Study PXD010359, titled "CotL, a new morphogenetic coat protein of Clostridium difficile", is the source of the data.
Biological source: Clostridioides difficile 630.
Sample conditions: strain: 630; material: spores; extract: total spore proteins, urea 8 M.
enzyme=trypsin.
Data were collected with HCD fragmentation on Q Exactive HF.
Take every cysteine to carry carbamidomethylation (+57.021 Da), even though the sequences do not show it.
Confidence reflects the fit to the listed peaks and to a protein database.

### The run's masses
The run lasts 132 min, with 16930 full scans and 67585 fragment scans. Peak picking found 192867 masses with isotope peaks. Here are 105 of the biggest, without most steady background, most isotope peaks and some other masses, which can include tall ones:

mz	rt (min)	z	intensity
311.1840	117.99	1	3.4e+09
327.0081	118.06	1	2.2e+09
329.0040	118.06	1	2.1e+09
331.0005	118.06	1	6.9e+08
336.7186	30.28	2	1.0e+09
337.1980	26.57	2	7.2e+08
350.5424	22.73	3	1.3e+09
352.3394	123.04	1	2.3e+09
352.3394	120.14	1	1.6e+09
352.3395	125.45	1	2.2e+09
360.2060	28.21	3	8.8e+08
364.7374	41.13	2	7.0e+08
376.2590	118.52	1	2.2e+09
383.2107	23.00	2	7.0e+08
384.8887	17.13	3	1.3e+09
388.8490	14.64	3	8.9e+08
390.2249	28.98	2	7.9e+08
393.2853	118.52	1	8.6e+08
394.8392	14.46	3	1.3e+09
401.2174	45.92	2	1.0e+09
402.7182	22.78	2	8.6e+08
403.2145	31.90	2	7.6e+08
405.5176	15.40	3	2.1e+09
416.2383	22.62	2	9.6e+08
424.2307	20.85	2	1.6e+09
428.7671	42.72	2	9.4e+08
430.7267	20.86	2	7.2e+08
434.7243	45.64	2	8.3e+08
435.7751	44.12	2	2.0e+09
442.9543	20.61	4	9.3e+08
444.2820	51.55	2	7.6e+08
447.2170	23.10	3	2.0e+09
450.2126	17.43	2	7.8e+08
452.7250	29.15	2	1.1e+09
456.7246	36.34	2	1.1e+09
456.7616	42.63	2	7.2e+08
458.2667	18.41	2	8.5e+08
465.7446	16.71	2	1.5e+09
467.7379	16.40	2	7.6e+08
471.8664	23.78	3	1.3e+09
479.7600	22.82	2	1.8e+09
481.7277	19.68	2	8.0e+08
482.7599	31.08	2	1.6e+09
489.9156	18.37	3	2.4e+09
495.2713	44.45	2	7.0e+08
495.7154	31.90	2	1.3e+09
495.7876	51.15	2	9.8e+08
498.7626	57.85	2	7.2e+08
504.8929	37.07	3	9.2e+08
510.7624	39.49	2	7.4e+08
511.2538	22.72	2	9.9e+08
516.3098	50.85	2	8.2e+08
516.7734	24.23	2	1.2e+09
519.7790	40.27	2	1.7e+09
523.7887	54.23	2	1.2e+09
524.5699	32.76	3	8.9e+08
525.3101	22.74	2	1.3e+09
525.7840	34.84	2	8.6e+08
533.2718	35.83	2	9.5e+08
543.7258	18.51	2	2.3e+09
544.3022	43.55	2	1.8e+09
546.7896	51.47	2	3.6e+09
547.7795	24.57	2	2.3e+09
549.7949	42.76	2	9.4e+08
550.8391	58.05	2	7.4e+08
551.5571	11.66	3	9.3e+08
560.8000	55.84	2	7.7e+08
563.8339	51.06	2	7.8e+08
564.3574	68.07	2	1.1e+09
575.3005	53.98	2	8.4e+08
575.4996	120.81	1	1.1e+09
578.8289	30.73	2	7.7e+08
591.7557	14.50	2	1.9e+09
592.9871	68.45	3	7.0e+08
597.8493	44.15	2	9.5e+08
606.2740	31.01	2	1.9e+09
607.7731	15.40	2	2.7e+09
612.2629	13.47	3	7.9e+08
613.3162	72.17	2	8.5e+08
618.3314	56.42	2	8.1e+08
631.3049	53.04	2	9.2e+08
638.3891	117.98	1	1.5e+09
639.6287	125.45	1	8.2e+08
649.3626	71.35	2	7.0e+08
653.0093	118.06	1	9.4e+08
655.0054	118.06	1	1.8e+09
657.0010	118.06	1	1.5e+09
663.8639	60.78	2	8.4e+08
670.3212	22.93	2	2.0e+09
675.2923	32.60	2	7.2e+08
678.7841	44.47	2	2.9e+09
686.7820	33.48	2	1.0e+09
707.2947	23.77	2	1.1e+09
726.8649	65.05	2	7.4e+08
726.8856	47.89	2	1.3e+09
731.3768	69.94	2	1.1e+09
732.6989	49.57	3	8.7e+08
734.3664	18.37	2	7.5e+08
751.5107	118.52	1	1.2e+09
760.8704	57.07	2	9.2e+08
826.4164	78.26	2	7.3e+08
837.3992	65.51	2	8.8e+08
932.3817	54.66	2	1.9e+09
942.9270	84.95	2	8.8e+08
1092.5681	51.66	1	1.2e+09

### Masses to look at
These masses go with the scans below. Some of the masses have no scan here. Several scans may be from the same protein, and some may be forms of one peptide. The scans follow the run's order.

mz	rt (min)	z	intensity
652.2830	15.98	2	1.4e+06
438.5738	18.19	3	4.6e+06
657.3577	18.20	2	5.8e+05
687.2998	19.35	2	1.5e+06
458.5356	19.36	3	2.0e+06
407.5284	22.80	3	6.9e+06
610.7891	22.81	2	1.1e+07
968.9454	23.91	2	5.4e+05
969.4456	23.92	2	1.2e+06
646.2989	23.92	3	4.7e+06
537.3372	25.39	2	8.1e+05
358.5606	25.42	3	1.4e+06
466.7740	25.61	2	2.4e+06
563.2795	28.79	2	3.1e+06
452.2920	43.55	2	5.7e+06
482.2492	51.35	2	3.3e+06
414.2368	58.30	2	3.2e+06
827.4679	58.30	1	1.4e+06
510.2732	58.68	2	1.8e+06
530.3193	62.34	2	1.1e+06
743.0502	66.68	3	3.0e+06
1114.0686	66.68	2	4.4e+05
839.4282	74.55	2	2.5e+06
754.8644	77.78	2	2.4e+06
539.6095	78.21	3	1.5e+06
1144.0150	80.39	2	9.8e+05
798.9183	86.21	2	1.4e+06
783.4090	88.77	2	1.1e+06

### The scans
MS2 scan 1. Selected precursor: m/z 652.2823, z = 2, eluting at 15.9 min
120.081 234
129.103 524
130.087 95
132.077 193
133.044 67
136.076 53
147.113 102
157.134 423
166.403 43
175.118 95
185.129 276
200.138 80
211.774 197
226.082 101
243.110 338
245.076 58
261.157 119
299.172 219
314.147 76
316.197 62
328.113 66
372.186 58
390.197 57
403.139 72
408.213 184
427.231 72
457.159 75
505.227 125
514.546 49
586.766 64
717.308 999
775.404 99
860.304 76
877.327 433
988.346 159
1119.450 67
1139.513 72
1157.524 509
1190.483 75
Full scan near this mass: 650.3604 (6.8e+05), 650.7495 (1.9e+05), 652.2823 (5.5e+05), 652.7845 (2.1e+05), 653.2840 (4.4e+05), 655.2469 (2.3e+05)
Fragment assignments: y1 (147.113); y2 (261.157); y3 (390.197); y4 (505.227); y6 (717.308); y9 (1119.450); y10 (1190.483); b2 (185.129); b3 (299.172); b4 (427.231); y1-18 (129.103); y1-17 (130.087); y3-18 (372.186); y7-17 (860.304); a2 (157.134); NQ internal (243.110); DE internal (245.076); ANQ internal (314.147); PDD internal (328.113); NQC internal (403.139); PDDE internal (457.159); imm C(cam) (133.044)
Candidate: LANQCPDDENK 99%
Protein: DNA helicase (CD630_31490, Q184Y6)

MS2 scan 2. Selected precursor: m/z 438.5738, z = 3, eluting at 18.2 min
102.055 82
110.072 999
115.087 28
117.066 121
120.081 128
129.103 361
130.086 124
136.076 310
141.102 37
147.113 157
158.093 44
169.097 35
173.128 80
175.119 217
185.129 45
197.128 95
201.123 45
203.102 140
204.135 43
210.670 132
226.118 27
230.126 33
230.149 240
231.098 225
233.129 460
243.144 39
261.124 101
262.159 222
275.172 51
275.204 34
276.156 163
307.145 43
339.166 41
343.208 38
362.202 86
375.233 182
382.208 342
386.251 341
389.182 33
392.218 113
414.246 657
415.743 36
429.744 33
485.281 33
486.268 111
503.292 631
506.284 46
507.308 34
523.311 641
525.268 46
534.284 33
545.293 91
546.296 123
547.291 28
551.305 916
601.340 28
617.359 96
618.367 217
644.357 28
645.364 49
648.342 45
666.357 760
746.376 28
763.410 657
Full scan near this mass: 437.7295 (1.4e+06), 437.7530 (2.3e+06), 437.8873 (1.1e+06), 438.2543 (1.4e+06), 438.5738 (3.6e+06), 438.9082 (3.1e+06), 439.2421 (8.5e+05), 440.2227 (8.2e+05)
Fragment assignments: y1 (175.119); y3 (375.233); y4 (503.292); y5 (666.357); y6 (763.410); y6^2 (382.208); b3 (343.208); b4 (414.246); b5 (551.305); b5^2 (276.156); y1-17 (158.093); y4-18 (485.281); y4-17 (486.268); y4-18^2 (243.144); y5-18 (648.342); y6-17 (746.376); b5-17 (534.284); a4 (386.251); a5 (523.311); SL-28 internal (173.128); SL internal (201.123); PY-28 internal (233.129); PY internal (261.124); PYQ internal (389.182); imm H (110.072); imm Y (136.076)
Candidate: RVSAHPYQSLR 99%
Protein: DNA helicase (CD630_31490, Q184Y6)

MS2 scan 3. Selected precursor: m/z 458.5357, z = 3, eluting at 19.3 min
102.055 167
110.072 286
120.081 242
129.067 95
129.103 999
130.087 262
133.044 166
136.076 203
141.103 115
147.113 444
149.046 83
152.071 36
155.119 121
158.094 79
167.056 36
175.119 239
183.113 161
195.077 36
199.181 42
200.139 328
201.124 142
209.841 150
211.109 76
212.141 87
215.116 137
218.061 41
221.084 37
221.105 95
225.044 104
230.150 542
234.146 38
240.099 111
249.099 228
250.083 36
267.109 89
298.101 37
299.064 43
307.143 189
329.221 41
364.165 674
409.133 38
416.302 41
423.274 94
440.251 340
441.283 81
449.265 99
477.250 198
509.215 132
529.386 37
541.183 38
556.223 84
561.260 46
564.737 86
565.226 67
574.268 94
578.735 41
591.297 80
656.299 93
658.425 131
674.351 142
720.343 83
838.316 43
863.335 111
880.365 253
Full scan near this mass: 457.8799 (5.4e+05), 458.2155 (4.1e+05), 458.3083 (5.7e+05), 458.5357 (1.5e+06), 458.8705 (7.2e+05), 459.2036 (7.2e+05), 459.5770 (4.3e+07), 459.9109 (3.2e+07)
Fragment assignments: y1 (147.113); y2 (307.143); y3 (364.165); y4 (477.250); y5 (591.297); y6 (720.343); y7 (880.365); y8^2 (509.215); y1-18 (129.103); y1-17 (130.087); y5-17 (574.268); y7-17 (863.335); y9-18^2 (564.737); y9-17^2 (565.226); b2-17 (211.109); a2 (200.139); HCEN internal (541.183); imm E (102.055); imm H (110.072); imm C(cam) (133.044)
Candidate: NLEHCENIGCK 99%
Protein: dCMP deaminase (CD630_34770, Q180X5)

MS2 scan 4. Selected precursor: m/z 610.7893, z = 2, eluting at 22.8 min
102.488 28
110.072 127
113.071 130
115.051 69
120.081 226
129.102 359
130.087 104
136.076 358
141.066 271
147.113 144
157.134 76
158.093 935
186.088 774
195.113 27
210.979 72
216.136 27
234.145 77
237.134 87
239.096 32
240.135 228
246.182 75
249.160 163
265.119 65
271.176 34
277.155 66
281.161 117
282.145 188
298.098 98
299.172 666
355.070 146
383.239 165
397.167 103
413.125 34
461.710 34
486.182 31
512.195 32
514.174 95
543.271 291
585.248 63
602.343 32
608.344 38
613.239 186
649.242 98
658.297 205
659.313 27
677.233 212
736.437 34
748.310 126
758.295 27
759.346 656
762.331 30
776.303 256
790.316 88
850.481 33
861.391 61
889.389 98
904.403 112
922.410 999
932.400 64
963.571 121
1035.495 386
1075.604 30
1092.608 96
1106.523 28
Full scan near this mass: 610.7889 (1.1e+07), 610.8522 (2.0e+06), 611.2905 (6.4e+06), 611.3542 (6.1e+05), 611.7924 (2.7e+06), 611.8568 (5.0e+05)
Fragment assignments: y1 (147.113); y2 (246.182); y3 (383.239); y4 (543.271); y5 (658.297); y6 (759.346); y7 (922.410); y7^2 (461.710); y8 (1035.495); y9 (1106.523); b2 (186.088); b3 (299.172); y1-18 (129.102); y1-17 (130.087); y7-18 (904.403); b3-18 (281.161); b3-17 (282.145); a2 (158.093); a3 (271.176); HV internal (237.134); LY-28 internal (249.160); YT internal (265.119); LY internal (277.155); CH internal (298.098); CHV internal (397.167); DCH internal (413.125); DCHV internal (512.195); TDCH internal (514.174); imm H (110.072); imm Y (136.076)
Candidate: NALYTDCHVK 99%
Protein: DNA helicase (CD630_31490, Q184Y6)

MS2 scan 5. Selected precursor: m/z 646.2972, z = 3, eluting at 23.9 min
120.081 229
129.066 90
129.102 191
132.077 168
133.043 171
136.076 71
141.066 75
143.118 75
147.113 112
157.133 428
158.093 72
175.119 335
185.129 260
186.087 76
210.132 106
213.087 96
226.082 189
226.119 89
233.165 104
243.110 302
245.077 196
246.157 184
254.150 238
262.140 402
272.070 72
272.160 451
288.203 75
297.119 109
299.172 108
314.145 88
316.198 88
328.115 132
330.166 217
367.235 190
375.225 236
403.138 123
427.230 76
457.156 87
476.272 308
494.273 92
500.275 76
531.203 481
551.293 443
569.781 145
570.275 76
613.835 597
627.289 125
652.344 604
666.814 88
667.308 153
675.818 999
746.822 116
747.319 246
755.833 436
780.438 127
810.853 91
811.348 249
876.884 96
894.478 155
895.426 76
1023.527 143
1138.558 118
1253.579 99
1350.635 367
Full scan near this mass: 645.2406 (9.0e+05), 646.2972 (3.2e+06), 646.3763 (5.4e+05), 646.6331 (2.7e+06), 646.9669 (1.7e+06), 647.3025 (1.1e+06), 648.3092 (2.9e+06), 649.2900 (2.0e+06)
Relative to scan 1, the neutral mass is about 633.32 Da heavier. Shared peaks include scan 1's b2, b3 and b4. Moved by the same mass: scan 1's y1 to 780.438 (y7 here), y2 to 894.478 (y8 here), y3 to 1023.527 (y9 here), y4 to 1138.558 (y10 here), y6 to 1350.635 (y12 here).
Fragment assignments: y1 (175.119); y4 (494.273); y5 (551.293); y6 (652.344); y7 (780.438); y8 (894.478); y9 (1023.527); y10 (1138.558); y10^2 (569.781); y11 (1253.579); y11^2 (627.289); y12 (1350.635); y12^2 (675.818); y13^2 (755.833); y15^2 (876.884); b2 (185.129); b3 (299.172); b4 (427.230); y1-17 (158.093); y12-18^2 (666.814); y12-17^2 (667.308); y13-18^2 (746.822); y13-17^2 (747.319); y14-18^2 (810.853); y14-17^2 (811.348); a2 (157.133); AN internal (186.087); PD internal (213.087); NQ internal (243.110); DE internal (245.077); ANQ internal (314.145); PDD internal (328.115); NQC internal (403.138); PDDE internal (457.156); imm C(cam) (133.043); imm Y (136.076)
Candidate: LANQCPDDENKTGGYVR 99%
Protein: DNA helicase (CD630_31490, Q184Y6)

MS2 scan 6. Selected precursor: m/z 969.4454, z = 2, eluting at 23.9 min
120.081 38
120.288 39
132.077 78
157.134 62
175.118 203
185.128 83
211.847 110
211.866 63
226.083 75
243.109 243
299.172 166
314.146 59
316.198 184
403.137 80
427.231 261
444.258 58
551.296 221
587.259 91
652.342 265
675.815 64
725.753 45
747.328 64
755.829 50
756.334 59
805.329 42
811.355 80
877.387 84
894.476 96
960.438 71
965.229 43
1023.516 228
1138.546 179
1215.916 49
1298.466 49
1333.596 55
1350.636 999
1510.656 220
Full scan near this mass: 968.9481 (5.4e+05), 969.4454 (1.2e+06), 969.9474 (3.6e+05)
Fragment assignments: y1 (175.118); y5 (551.296); y6 (652.342); y8 (894.476); y9 (1023.516); y10 (1138.546); y12 (1350.636); y12^2 (675.815); y13 (1510.656); y13^2 (755.829); b2 (185.128); b3 (299.172); b4 (427.231); b5 (587.259); y12-17 (1333.596); y13-17^2 (747.328); y14-17^2 (811.355); a2 (157.134); parent-17^2 (960.438); NQ internal (243.109); ANQ internal (314.146); NQC internal (403.137); y13^2 iso1 (756.334)
Candidate: LANQCPDDENKTGGYVR with an M+1 precursor 99%
Protein: DNA helicase (CD630_31490, Q184Y6)

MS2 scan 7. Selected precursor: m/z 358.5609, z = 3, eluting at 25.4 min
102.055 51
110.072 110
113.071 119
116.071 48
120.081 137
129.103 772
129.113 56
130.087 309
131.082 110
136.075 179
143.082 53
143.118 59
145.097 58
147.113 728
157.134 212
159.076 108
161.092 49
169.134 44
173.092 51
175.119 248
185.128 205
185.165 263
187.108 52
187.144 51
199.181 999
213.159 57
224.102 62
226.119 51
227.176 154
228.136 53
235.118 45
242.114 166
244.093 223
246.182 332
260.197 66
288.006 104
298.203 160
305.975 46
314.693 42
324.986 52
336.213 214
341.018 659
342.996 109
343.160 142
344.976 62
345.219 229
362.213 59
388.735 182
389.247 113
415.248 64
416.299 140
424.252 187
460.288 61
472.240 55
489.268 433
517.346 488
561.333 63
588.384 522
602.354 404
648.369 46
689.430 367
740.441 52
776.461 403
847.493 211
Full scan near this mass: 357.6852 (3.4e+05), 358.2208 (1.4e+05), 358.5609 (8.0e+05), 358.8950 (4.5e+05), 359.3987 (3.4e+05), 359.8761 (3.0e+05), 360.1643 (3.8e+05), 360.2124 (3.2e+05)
Fragment assignments: y1 (147.113); y3 (416.299); y4 (517.346); y5 (588.384); y6 (689.430); y6^2 (345.219); y7 (776.461); y7^2 (388.735); y8 (847.493); y8^2 (424.252); b2 (227.176); y1-18 (129.103); y1-17 (130.087); y6-18^2 (336.213); y8-18^2 (415.248); a2 (199.181); AS-28 internal (131.082); TA-28 internal (145.097); IA-28 internal (157.134); AS internal (159.076); TA internal (173.092); IA internal (185.128); imm R (129.113)
Candidate: IIASTATIRK 99%
Protein: DNA helicase (CD630_31490, Q184Y6)

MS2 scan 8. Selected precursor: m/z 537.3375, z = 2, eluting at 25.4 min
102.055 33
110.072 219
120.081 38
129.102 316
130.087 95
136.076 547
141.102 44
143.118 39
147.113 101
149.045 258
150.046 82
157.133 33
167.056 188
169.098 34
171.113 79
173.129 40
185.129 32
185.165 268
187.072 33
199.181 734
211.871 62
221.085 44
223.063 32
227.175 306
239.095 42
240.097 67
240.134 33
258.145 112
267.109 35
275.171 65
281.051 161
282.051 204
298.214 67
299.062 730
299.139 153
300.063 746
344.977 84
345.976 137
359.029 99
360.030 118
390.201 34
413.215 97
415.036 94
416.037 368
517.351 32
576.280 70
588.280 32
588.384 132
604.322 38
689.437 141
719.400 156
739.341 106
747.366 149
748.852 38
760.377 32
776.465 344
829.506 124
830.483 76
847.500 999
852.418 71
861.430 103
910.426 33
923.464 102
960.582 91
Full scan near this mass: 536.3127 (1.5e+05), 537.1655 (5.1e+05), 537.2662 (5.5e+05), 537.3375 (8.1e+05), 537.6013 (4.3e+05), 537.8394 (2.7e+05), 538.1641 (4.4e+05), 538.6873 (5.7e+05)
The same neutral mass as scan 7, in a different charge state and at about the same time. Shared peaks include scan 7's b2, y1, y4, y5, y6, y7 and y8.
Fragment assignments: y1 (147.113); y4 (517.351); y5 (588.384); y6 (689.437); y7 (776.465); y8 (847.500); y9 (960.582); b2 (227.175); b3 (298.214); y1-18 (129.102); y1-17 (130.087); y8-17 (830.483); a2 (199.181)
Candidate: IIASTATIRK 99%
Protein: DNA helicase (CD630_31490, Q184Y6)

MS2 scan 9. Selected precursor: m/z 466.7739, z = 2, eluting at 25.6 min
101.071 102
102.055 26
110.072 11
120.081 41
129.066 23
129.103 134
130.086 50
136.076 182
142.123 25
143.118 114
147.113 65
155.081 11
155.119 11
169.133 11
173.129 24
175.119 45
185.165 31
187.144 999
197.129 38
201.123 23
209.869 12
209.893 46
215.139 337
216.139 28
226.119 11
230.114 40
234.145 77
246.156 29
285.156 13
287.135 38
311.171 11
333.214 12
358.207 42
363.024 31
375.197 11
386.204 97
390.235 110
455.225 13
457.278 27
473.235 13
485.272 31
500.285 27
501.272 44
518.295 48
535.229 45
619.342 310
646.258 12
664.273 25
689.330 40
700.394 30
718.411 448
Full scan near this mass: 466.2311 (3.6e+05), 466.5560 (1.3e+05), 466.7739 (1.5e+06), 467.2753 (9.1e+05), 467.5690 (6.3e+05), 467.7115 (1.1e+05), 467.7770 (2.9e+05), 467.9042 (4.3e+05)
Fragment assignments: y1 (147.113); y2 (234.145); y3 (333.214); y4 (390.235); y5 (518.295); y6 (619.342); y7 (718.411); b2 (215.139); y1-18 (129.103); y1-17 (130.086); y5-18 (500.285); y5-17 (501.272); y7-18 (700.394); b2-18 (197.129); a2 (187.144); VT-28 internal (173.129); VT internal (201.123); TQ internal (230.114); QGV internal (285.156); TQG internal (287.135); VTQG internal (386.204); imm Q (101.071)
Candidate: TLVTQGVSK 99%
Protein: Cys-tRNA(Pro)/Cys-tRNA(Cys) deacylase (CD630_10020, Q18AK3)

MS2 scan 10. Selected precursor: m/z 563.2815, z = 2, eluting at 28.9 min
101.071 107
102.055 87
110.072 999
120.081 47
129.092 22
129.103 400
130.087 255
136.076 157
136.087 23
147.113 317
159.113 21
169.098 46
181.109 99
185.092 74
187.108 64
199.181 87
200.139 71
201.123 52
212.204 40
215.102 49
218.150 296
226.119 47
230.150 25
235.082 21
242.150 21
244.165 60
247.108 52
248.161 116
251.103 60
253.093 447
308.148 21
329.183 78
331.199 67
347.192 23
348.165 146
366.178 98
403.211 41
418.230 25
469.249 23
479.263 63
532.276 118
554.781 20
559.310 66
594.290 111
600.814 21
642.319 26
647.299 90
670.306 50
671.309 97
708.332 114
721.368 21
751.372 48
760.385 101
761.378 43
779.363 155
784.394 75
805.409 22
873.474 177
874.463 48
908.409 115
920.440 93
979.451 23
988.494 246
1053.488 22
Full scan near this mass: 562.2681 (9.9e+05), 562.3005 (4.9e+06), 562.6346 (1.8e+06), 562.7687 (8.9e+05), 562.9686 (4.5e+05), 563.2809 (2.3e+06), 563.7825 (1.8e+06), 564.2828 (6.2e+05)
Fragment assignments: y1 (147.113); y2 (218.150); y3 (347.192); y4 (418.230); y5 (532.276); y6 (647.299); y7 (760.385); y8 (873.474); y9 (988.494); b2 (253.093); b3 (366.178); b4 (479.263); b5 (594.290); b6 (708.332); b7 (779.363); b8 (908.409); b9 (979.451); y1-18 (129.103); y1-17 (130.087); y2-18 (200.139); y2-17 (201.123); y3-18 (329.183); b2-18 (235.082); b3-18 (348.165); a7 (751.372); imm E (102.055); imm H (110.072)
Candidate: HDLLDNAEAK 99%
Protein: DNA helicase (CD630_31490, Q184Y6)

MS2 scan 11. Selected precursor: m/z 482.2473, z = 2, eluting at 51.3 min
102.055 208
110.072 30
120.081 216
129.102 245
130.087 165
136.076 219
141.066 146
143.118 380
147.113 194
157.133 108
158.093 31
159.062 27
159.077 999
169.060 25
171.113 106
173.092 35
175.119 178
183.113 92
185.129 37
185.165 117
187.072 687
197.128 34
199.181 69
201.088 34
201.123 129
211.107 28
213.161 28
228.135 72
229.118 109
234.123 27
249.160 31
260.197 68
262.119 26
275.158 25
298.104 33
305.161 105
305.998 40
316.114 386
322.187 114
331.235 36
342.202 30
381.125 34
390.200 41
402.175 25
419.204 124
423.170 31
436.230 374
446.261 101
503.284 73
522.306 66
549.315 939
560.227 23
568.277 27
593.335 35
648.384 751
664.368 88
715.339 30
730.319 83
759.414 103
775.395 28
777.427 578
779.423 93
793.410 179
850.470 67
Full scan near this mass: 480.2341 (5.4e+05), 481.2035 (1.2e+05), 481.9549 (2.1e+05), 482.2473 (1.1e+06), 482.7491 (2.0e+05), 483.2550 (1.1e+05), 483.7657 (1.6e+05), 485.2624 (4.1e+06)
Fragment assignments: y1 (175.119); y2 (322.187); y3 (436.230); y4 (549.315); y4^2 (275.158); y5 (648.384); y6 (777.427); b2 (187.072); b3 (316.114); y1-17 (158.093); y2-17 (305.161); y3-17 (419.204); y6-18 (759.414); b2-18 (169.060); b3-18 (298.104); a2 (159.077); AE-28 internal (173.092); VI-28 internal (185.165); AE internal (201.088); EV-28 internal (201.123); EV-18 internal (211.107); VI internal (213.161); IN internal (228.135); EV internal (229.118); NF-28 internal (234.123); NF internal (262.119); EVI internal (342.202); imm E (102.055); imm F (120.081)
Candidate: DAEVINFR 99%
Protein: DNA helicase (CD630_31490, Q184Y6)

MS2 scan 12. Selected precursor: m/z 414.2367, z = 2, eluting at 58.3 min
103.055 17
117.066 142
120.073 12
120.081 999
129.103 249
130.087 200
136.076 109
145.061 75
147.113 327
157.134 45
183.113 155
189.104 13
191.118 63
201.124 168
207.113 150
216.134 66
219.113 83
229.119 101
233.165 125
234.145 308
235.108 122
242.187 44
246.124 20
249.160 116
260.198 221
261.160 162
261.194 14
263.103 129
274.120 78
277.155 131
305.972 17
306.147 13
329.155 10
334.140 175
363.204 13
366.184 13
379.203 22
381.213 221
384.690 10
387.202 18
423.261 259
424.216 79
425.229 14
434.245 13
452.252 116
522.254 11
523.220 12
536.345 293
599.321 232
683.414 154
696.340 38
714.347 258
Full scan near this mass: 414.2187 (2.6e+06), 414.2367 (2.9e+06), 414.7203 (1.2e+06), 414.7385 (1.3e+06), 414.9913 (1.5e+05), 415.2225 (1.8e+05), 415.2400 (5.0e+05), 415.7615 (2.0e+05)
Fragment assignments: y1 (147.113); y2 (260.198); y3 (423.261); y4 (536.345); y5 (683.414); b2 (145.061); y1-18 (129.103); y1-17 (130.087); y2-18 (242.187); b3-18 (274.120); b4-18 (387.202); a2 (117.066); SF-28 internal (207.113); FL-28 internal (233.165); SF internal (235.108); LY-28 internal (249.160); FL internal (261.160); LY internal (277.155); imm F (120.081); imm Y (136.076)
Candidate: GSFLYLK 85% or another sequence or form 15%
Protein: DNA helicase (CD630_31490, Q184Y6)

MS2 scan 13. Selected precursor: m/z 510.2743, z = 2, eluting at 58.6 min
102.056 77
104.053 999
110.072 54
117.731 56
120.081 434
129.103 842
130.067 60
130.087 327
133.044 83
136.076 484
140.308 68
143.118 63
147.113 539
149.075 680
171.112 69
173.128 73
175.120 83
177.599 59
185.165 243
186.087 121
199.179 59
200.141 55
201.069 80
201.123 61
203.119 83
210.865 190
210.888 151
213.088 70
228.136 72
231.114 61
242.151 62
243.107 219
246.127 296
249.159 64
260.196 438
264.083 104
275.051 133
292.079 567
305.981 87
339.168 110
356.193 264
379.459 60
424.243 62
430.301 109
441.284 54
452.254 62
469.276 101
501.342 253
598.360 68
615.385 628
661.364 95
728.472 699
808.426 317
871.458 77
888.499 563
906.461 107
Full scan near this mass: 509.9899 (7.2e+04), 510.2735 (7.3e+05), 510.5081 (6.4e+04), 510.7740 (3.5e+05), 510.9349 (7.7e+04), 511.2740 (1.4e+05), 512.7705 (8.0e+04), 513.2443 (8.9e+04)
Fragment assignments: y1 (147.113); y2 (260.196); y4 (430.301); y5 (501.342); y6 (615.385); y7 (728.472); y8 (888.499); b2 (292.079); y1-18 (129.103); y1-17 (130.087); y6-17 (598.360); y8-17 (871.458); a2 (264.083); GI-28 internal (143.118); GI internal (171.112); NA internal (186.087); IN-28 internal (200.141); IN internal (228.136); AGI internal (242.151); NAG internal (243.107); INAG internal (356.193); imm M (104.053); imm C(cam) (133.044)
Candidate: MCINAGILK 99%
Protein: dCMP deaminase (CD630_34770, Q180X5)

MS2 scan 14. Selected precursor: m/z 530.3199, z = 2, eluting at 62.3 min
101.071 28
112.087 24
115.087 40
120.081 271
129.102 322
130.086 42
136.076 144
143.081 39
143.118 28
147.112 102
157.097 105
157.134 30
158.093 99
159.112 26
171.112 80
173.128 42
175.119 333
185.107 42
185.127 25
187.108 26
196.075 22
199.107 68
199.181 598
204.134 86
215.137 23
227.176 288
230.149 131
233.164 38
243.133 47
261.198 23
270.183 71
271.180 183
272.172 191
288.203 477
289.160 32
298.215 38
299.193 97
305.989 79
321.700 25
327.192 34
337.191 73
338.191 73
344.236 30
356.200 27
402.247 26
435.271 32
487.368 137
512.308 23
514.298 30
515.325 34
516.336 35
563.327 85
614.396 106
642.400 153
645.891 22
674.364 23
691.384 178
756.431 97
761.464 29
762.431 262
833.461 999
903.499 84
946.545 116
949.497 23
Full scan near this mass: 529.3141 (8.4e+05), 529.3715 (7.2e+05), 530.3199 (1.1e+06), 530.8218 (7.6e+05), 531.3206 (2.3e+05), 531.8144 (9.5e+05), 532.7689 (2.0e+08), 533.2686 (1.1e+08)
Fragment assignments: y1 (175.119); y2 (288.203); y3 (435.271); y4 (563.327); y5 (691.384); y6 (762.431); y7 (833.461); y8 (946.545); b2 (227.176); b3 (298.215); y1-17 (158.093); y2-17 (271.180); y5-17 (674.364); a2 (199.181); AA-28 internal (115.087); AA internal (143.081); LA-28 internal (157.134); LA internal (185.127); imm Q (101.071); imm R-17 (112.087); imm F (120.081)
Candidate: LLAAQQFIR 99%
Protein: DNA helicase (CD630_31490, Q184Y6)

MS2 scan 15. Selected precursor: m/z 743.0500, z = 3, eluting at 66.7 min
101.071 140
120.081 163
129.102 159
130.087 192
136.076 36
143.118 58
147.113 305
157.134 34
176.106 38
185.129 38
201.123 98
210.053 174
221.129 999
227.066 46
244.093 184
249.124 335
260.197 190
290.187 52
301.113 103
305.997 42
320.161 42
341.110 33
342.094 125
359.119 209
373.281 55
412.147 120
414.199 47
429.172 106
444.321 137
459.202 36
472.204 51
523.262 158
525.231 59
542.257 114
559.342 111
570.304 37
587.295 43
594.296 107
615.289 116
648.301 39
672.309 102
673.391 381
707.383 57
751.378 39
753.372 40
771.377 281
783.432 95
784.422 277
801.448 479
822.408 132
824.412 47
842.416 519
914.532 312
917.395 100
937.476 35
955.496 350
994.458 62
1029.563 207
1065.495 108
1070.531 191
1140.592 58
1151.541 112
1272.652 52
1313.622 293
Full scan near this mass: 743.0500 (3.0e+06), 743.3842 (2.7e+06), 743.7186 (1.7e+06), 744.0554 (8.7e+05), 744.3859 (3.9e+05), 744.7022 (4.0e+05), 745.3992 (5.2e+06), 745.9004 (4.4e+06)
Fragment assignments: y1 (147.113); y2 (260.197); y3 (373.281); y4 (444.321); y5 (559.342); y6 (673.391); y7 (801.448); y8 (914.532); y9 (1029.563); y11 (1272.652); b2 (249.124); b3 (320.161); b6 (615.289); b7 (672.309); b8 (771.377); b9 (842.416); b10 (955.496); b11 (1070.531); b13 (1313.622); y1-18 (129.102); y1-17 (130.087); y7-18 (783.432); y7-17 (784.422); y10-17 (1140.592); y10-18^2 (570.304); b8-18 (753.372); b9-18 (824.412); b10-18 (937.476); b13-18^2 (648.301); a2 (221.129); a6 (587.295); AI-28 internal (157.134); AI internal (185.129); DQ internal (244.093); NDA internal (301.113); DQD internal (359.119); NDAL internal (414.199); QNDA internal (429.172); IDQD internal (472.204); imm Q (101.071); imm F (120.081)
Candidate: TFATGHGVAIDQDIQNDALIK 99%
Protein: DNA helicase (CD630_31490, Q184Y6)

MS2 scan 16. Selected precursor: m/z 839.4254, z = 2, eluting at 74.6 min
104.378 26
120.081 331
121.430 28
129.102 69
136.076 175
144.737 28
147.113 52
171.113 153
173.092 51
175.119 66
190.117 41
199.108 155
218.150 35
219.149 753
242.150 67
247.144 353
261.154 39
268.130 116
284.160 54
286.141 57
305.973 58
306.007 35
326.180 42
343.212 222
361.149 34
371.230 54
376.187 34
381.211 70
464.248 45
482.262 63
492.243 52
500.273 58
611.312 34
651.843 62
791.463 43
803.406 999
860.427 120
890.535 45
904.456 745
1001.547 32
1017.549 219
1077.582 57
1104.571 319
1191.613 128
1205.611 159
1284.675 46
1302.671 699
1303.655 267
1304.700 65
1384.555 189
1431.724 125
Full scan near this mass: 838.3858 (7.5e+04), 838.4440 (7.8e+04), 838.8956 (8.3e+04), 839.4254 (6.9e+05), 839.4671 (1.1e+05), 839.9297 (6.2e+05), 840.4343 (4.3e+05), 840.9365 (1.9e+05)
Fragment assignments: y1 (175.119); y3 (343.212); y7 (803.406); y8 (904.456); y9 (1017.549); y10 (1104.571); y11 (1205.611); y12 (1302.671); y12^2 (651.843); y13 (1431.724); b2 (247.144); b3 (376.187); y3-17 (326.180); y9-18^2 (500.273); y12-18 (1284.675); a2 (219.149); PT-28 internal (171.113); PT internal (199.108); PTS-18 internal (268.130); PTS internal (286.141); imm F (120.081)
Candidate: FVEPTSITPFSEPAR 99%
Protein: DNA helicase (CD630_31490, Q184Y6)

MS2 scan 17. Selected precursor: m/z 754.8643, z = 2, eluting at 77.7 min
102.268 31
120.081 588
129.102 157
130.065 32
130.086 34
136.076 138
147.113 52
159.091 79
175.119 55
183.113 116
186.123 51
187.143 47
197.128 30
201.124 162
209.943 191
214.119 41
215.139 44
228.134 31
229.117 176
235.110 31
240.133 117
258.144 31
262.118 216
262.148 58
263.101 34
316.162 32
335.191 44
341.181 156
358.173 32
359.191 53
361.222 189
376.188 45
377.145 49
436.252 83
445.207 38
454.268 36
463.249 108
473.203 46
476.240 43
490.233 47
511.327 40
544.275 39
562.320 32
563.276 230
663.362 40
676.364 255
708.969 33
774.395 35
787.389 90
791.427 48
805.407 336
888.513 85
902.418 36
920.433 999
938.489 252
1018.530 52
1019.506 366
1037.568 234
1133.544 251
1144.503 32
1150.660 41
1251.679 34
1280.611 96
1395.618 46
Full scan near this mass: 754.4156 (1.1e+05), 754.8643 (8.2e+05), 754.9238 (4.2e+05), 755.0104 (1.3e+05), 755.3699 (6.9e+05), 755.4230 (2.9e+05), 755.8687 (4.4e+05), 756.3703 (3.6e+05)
Fragment assignments: y1 (175.119); y2 (262.148); y3 (361.222); y4 (476.240); y5 (563.276); y6 (676.364); y7 (805.407); y8 (920.433); y9 (1019.506); y10 (1133.544); y11 (1280.611); y12 (1395.618); b2 (229.117); b3 (376.188); b4 (490.233); y7-18 (787.389); y8-18 (902.418); b3-18 (358.173); b4-17 (473.203); a2 (201.124); NV-28 internal (186.123); NV internal (214.119); DF-28 internal (235.110); FN internal (262.118); DF internal (263.101); DFN internal (377.145); imm F (120.081)
Candidate: LDFNVDELSDVSR 99%
Protein: DNA helicase (CD630_31490, Q184Y6)
Probably mixed in: GTVTIVFQTVGASTK, charge 2, m/z 754.92; its peaks: y1 (147.113); b3 (258.144); y3 (335.191); b4 (359.191); y5 (463.249); y6 (562.320); y8 (791.427); y9 (938.489); y10 (1037.568)

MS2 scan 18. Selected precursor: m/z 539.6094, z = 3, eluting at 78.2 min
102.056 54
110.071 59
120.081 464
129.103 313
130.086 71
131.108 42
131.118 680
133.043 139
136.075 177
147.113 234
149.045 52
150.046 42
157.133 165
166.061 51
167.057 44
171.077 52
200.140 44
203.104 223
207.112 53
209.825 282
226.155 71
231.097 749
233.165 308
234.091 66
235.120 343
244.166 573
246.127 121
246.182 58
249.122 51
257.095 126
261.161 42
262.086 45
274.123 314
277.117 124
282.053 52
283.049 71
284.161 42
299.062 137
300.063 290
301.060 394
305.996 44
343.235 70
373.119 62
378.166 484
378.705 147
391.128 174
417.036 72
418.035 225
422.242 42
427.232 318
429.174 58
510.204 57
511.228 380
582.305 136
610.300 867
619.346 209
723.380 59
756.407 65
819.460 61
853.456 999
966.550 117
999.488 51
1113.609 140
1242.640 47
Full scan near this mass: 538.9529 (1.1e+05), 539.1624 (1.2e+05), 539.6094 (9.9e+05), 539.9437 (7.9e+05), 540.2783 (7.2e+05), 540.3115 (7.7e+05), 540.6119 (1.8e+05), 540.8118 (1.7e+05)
Fragment assignments: y1 (147.113); y2 (244.166); y3 (343.235); y5 (619.346); y6 (756.407); y6^2 (378.705); y7 (853.456); y7^2 (427.232); y8 (966.550); y9 (1113.609); y10 (1242.640); b2 (274.123); y1-18 (129.103); y1-17 (130.086); y2-18 (226.155); a2 (246.127); CTE-18 internal (373.119); TEF internal (378.166); CTE internal (391.128); PHFE internal (511.228); PHFEV internal (610.300); imm E (102.056); imm H (110.071); imm F (120.081); imm C(cam) (133.043)
Candidate: LCTEFIPHFEVPK 99%
Protein: DNA helicase (CD630_31490, Q184Y6)

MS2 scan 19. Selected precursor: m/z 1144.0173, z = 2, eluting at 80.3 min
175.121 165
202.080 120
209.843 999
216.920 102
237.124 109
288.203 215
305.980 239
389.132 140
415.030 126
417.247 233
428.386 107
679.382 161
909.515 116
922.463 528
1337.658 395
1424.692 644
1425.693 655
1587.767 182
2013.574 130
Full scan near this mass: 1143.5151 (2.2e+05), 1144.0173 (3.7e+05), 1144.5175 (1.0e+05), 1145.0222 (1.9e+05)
Fragment assignments: y1 (175.121); y2 (288.203); y3 (417.247); y5 (679.382); y7 (922.463); y11 (1337.658); y12 (1424.692); y13 (1587.767); a2 (237.124); TGDD internal (389.132); y12 iso1 (1425.693)
Candidate: YTGDDFYSSNTINEYVELR with an M+1 precursor 90%
Protein: DNA helicase (CD630_31490, Q184Y6)

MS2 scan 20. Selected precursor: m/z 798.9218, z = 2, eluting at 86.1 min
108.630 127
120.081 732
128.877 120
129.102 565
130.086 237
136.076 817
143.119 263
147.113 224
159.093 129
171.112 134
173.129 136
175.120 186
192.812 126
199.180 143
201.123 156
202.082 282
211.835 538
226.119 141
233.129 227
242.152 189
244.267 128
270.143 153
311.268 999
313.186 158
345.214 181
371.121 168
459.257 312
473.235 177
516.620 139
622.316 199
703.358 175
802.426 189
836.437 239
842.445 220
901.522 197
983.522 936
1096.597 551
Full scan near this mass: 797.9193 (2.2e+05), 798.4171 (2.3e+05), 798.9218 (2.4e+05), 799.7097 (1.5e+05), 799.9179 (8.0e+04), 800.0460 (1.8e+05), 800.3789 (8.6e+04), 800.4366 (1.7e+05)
Fragment assignments: y1 (147.113); y3 (345.214); y4 (459.257); y5 (622.316); y7 (836.437); y8 (983.522); y9 (1096.597); b2 (202.082); y1-18 (129.102); y1-17 (130.086); b4-17 (371.121); GL-28 internal (143.119); GL internal (171.112); imm F (120.081); imm Y (136.076)
Candidate: SNEGLIFTLYNPTK 90%
Protein: DNA helicase (CD630_31490, Q184Y6)

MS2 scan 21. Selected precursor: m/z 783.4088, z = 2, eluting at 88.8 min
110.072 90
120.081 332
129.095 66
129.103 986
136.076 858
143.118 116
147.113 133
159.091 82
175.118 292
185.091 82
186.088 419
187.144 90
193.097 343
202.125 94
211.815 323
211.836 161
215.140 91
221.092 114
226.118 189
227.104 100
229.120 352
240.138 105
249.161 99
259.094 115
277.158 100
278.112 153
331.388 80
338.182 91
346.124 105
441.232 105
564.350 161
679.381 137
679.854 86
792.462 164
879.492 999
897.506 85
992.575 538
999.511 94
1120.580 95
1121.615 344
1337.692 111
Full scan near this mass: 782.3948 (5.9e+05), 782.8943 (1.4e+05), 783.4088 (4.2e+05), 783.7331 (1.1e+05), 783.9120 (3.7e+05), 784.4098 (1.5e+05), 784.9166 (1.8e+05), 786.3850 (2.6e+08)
Fragment assignments: y1 (175.118); y2 (338.182); y4 (564.350); y5 (679.381); y6 (792.462); y7 (879.492); y8 (992.575); y9 (1121.615); y11 (1337.692); b2 (229.120); EE internal (259.094); SEE internal (346.124); imm Y (136.076)
Candidate: LDSEEISLDLLYR 99%
Protein: DNA helicase (CD630_31490, Q184Y6)

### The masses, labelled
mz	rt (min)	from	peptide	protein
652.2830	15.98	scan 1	LANQCPDDENK	DNA helicase (Q184Y6)
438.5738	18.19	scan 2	RVSAHPYQSLR	DNA helicase (Q184Y6)
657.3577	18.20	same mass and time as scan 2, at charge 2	RVSAHPYQSLR	DNA helicase (Q184Y6)
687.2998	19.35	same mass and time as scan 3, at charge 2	NLEHCENIGCK	dCMP deaminase (Q180X5)
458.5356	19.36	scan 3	NLEHCENIGCK	dCMP deaminase (Q180X5)
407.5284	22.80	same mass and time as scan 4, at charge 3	NALYTDCHVK	DNA helicase (Q184Y6)
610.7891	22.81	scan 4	NALYTDCHVK	DNA helicase (Q184Y6)
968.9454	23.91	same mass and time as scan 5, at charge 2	LANQCPDDENKTGGYVR	DNA helicase (Q184Y6)
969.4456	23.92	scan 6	LANQCPDDENKTGGYVR with an M+1 precursor	DNA helicase (Q184Y6)
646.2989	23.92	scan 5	LANQCPDDENKTGGYVR	DNA helicase (Q184Y6)
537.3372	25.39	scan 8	IIASTATIRK	DNA helicase (Q184Y6)
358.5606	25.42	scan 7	IIASTATIRK	DNA helicase (Q184Y6)
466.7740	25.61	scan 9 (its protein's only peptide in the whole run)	TLVTQGVSK	Cys-tRNA(Pro)/Cys-tRNA(Cys) deacylase (Q18AK3) (rests on one peptide)
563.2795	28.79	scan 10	HDLLDNAEAK	DNA helicase (Q184Y6)
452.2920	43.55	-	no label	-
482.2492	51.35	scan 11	DAEVINFR	DNA helicase (Q184Y6)
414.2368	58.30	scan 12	GSFLYLK	DNA helicase (Q184Y6)
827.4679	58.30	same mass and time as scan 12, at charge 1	GSFLYLK	DNA helicase (Q184Y6)
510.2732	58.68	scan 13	MCINAGILK	dCMP deaminase (Q180X5)
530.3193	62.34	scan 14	LLAAQQFIR	DNA helicase (Q184Y6)
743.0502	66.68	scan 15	TFATGHGVAIDQDIQNDALIK	DNA helicase (Q184Y6)
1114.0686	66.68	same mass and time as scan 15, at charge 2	TFATGHGVAIDQDIQNDALIK	DNA helicase (Q184Y6)
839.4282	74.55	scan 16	FVEPTSITPFSEPAR	DNA helicase (Q184Y6)
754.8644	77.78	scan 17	LDFNVDELSDVSR	DNA helicase (Q184Y6)
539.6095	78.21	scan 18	LCTEFIPHFEVPK	DNA helicase (Q184Y6)
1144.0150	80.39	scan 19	YTGDDFYSSNTINEYVELR with an M+1 precursor	DNA helicase (Q184Y6)
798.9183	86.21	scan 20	SNEGLIFTLYNPTK	DNA helicase (Q184Y6)
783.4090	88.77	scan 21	LDSEEISLDLLYR	DNA helicase (Q184Y6)

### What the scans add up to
- Scans 1, 2, 4, 5, 6, 7, 8, 10, 11, 12, 14, 15, 16, 17, 18, 19, 20 and 21: 16 peptides of DNA helicase (CD630_31490, Q184Y6). These scans cover residues 103-110, 118-153, 168-177, 183-199, 290-302, 306-352, 547-555, 771-780, 895-905, 983-996 and 1016-1030 of its 1175 residues.
- Scans 3 and 13: 2 peptides of dCMP deaminase (CD630_34770, Q180X5). These scans cover residues 48-58 and 111-119 of its 145 residues.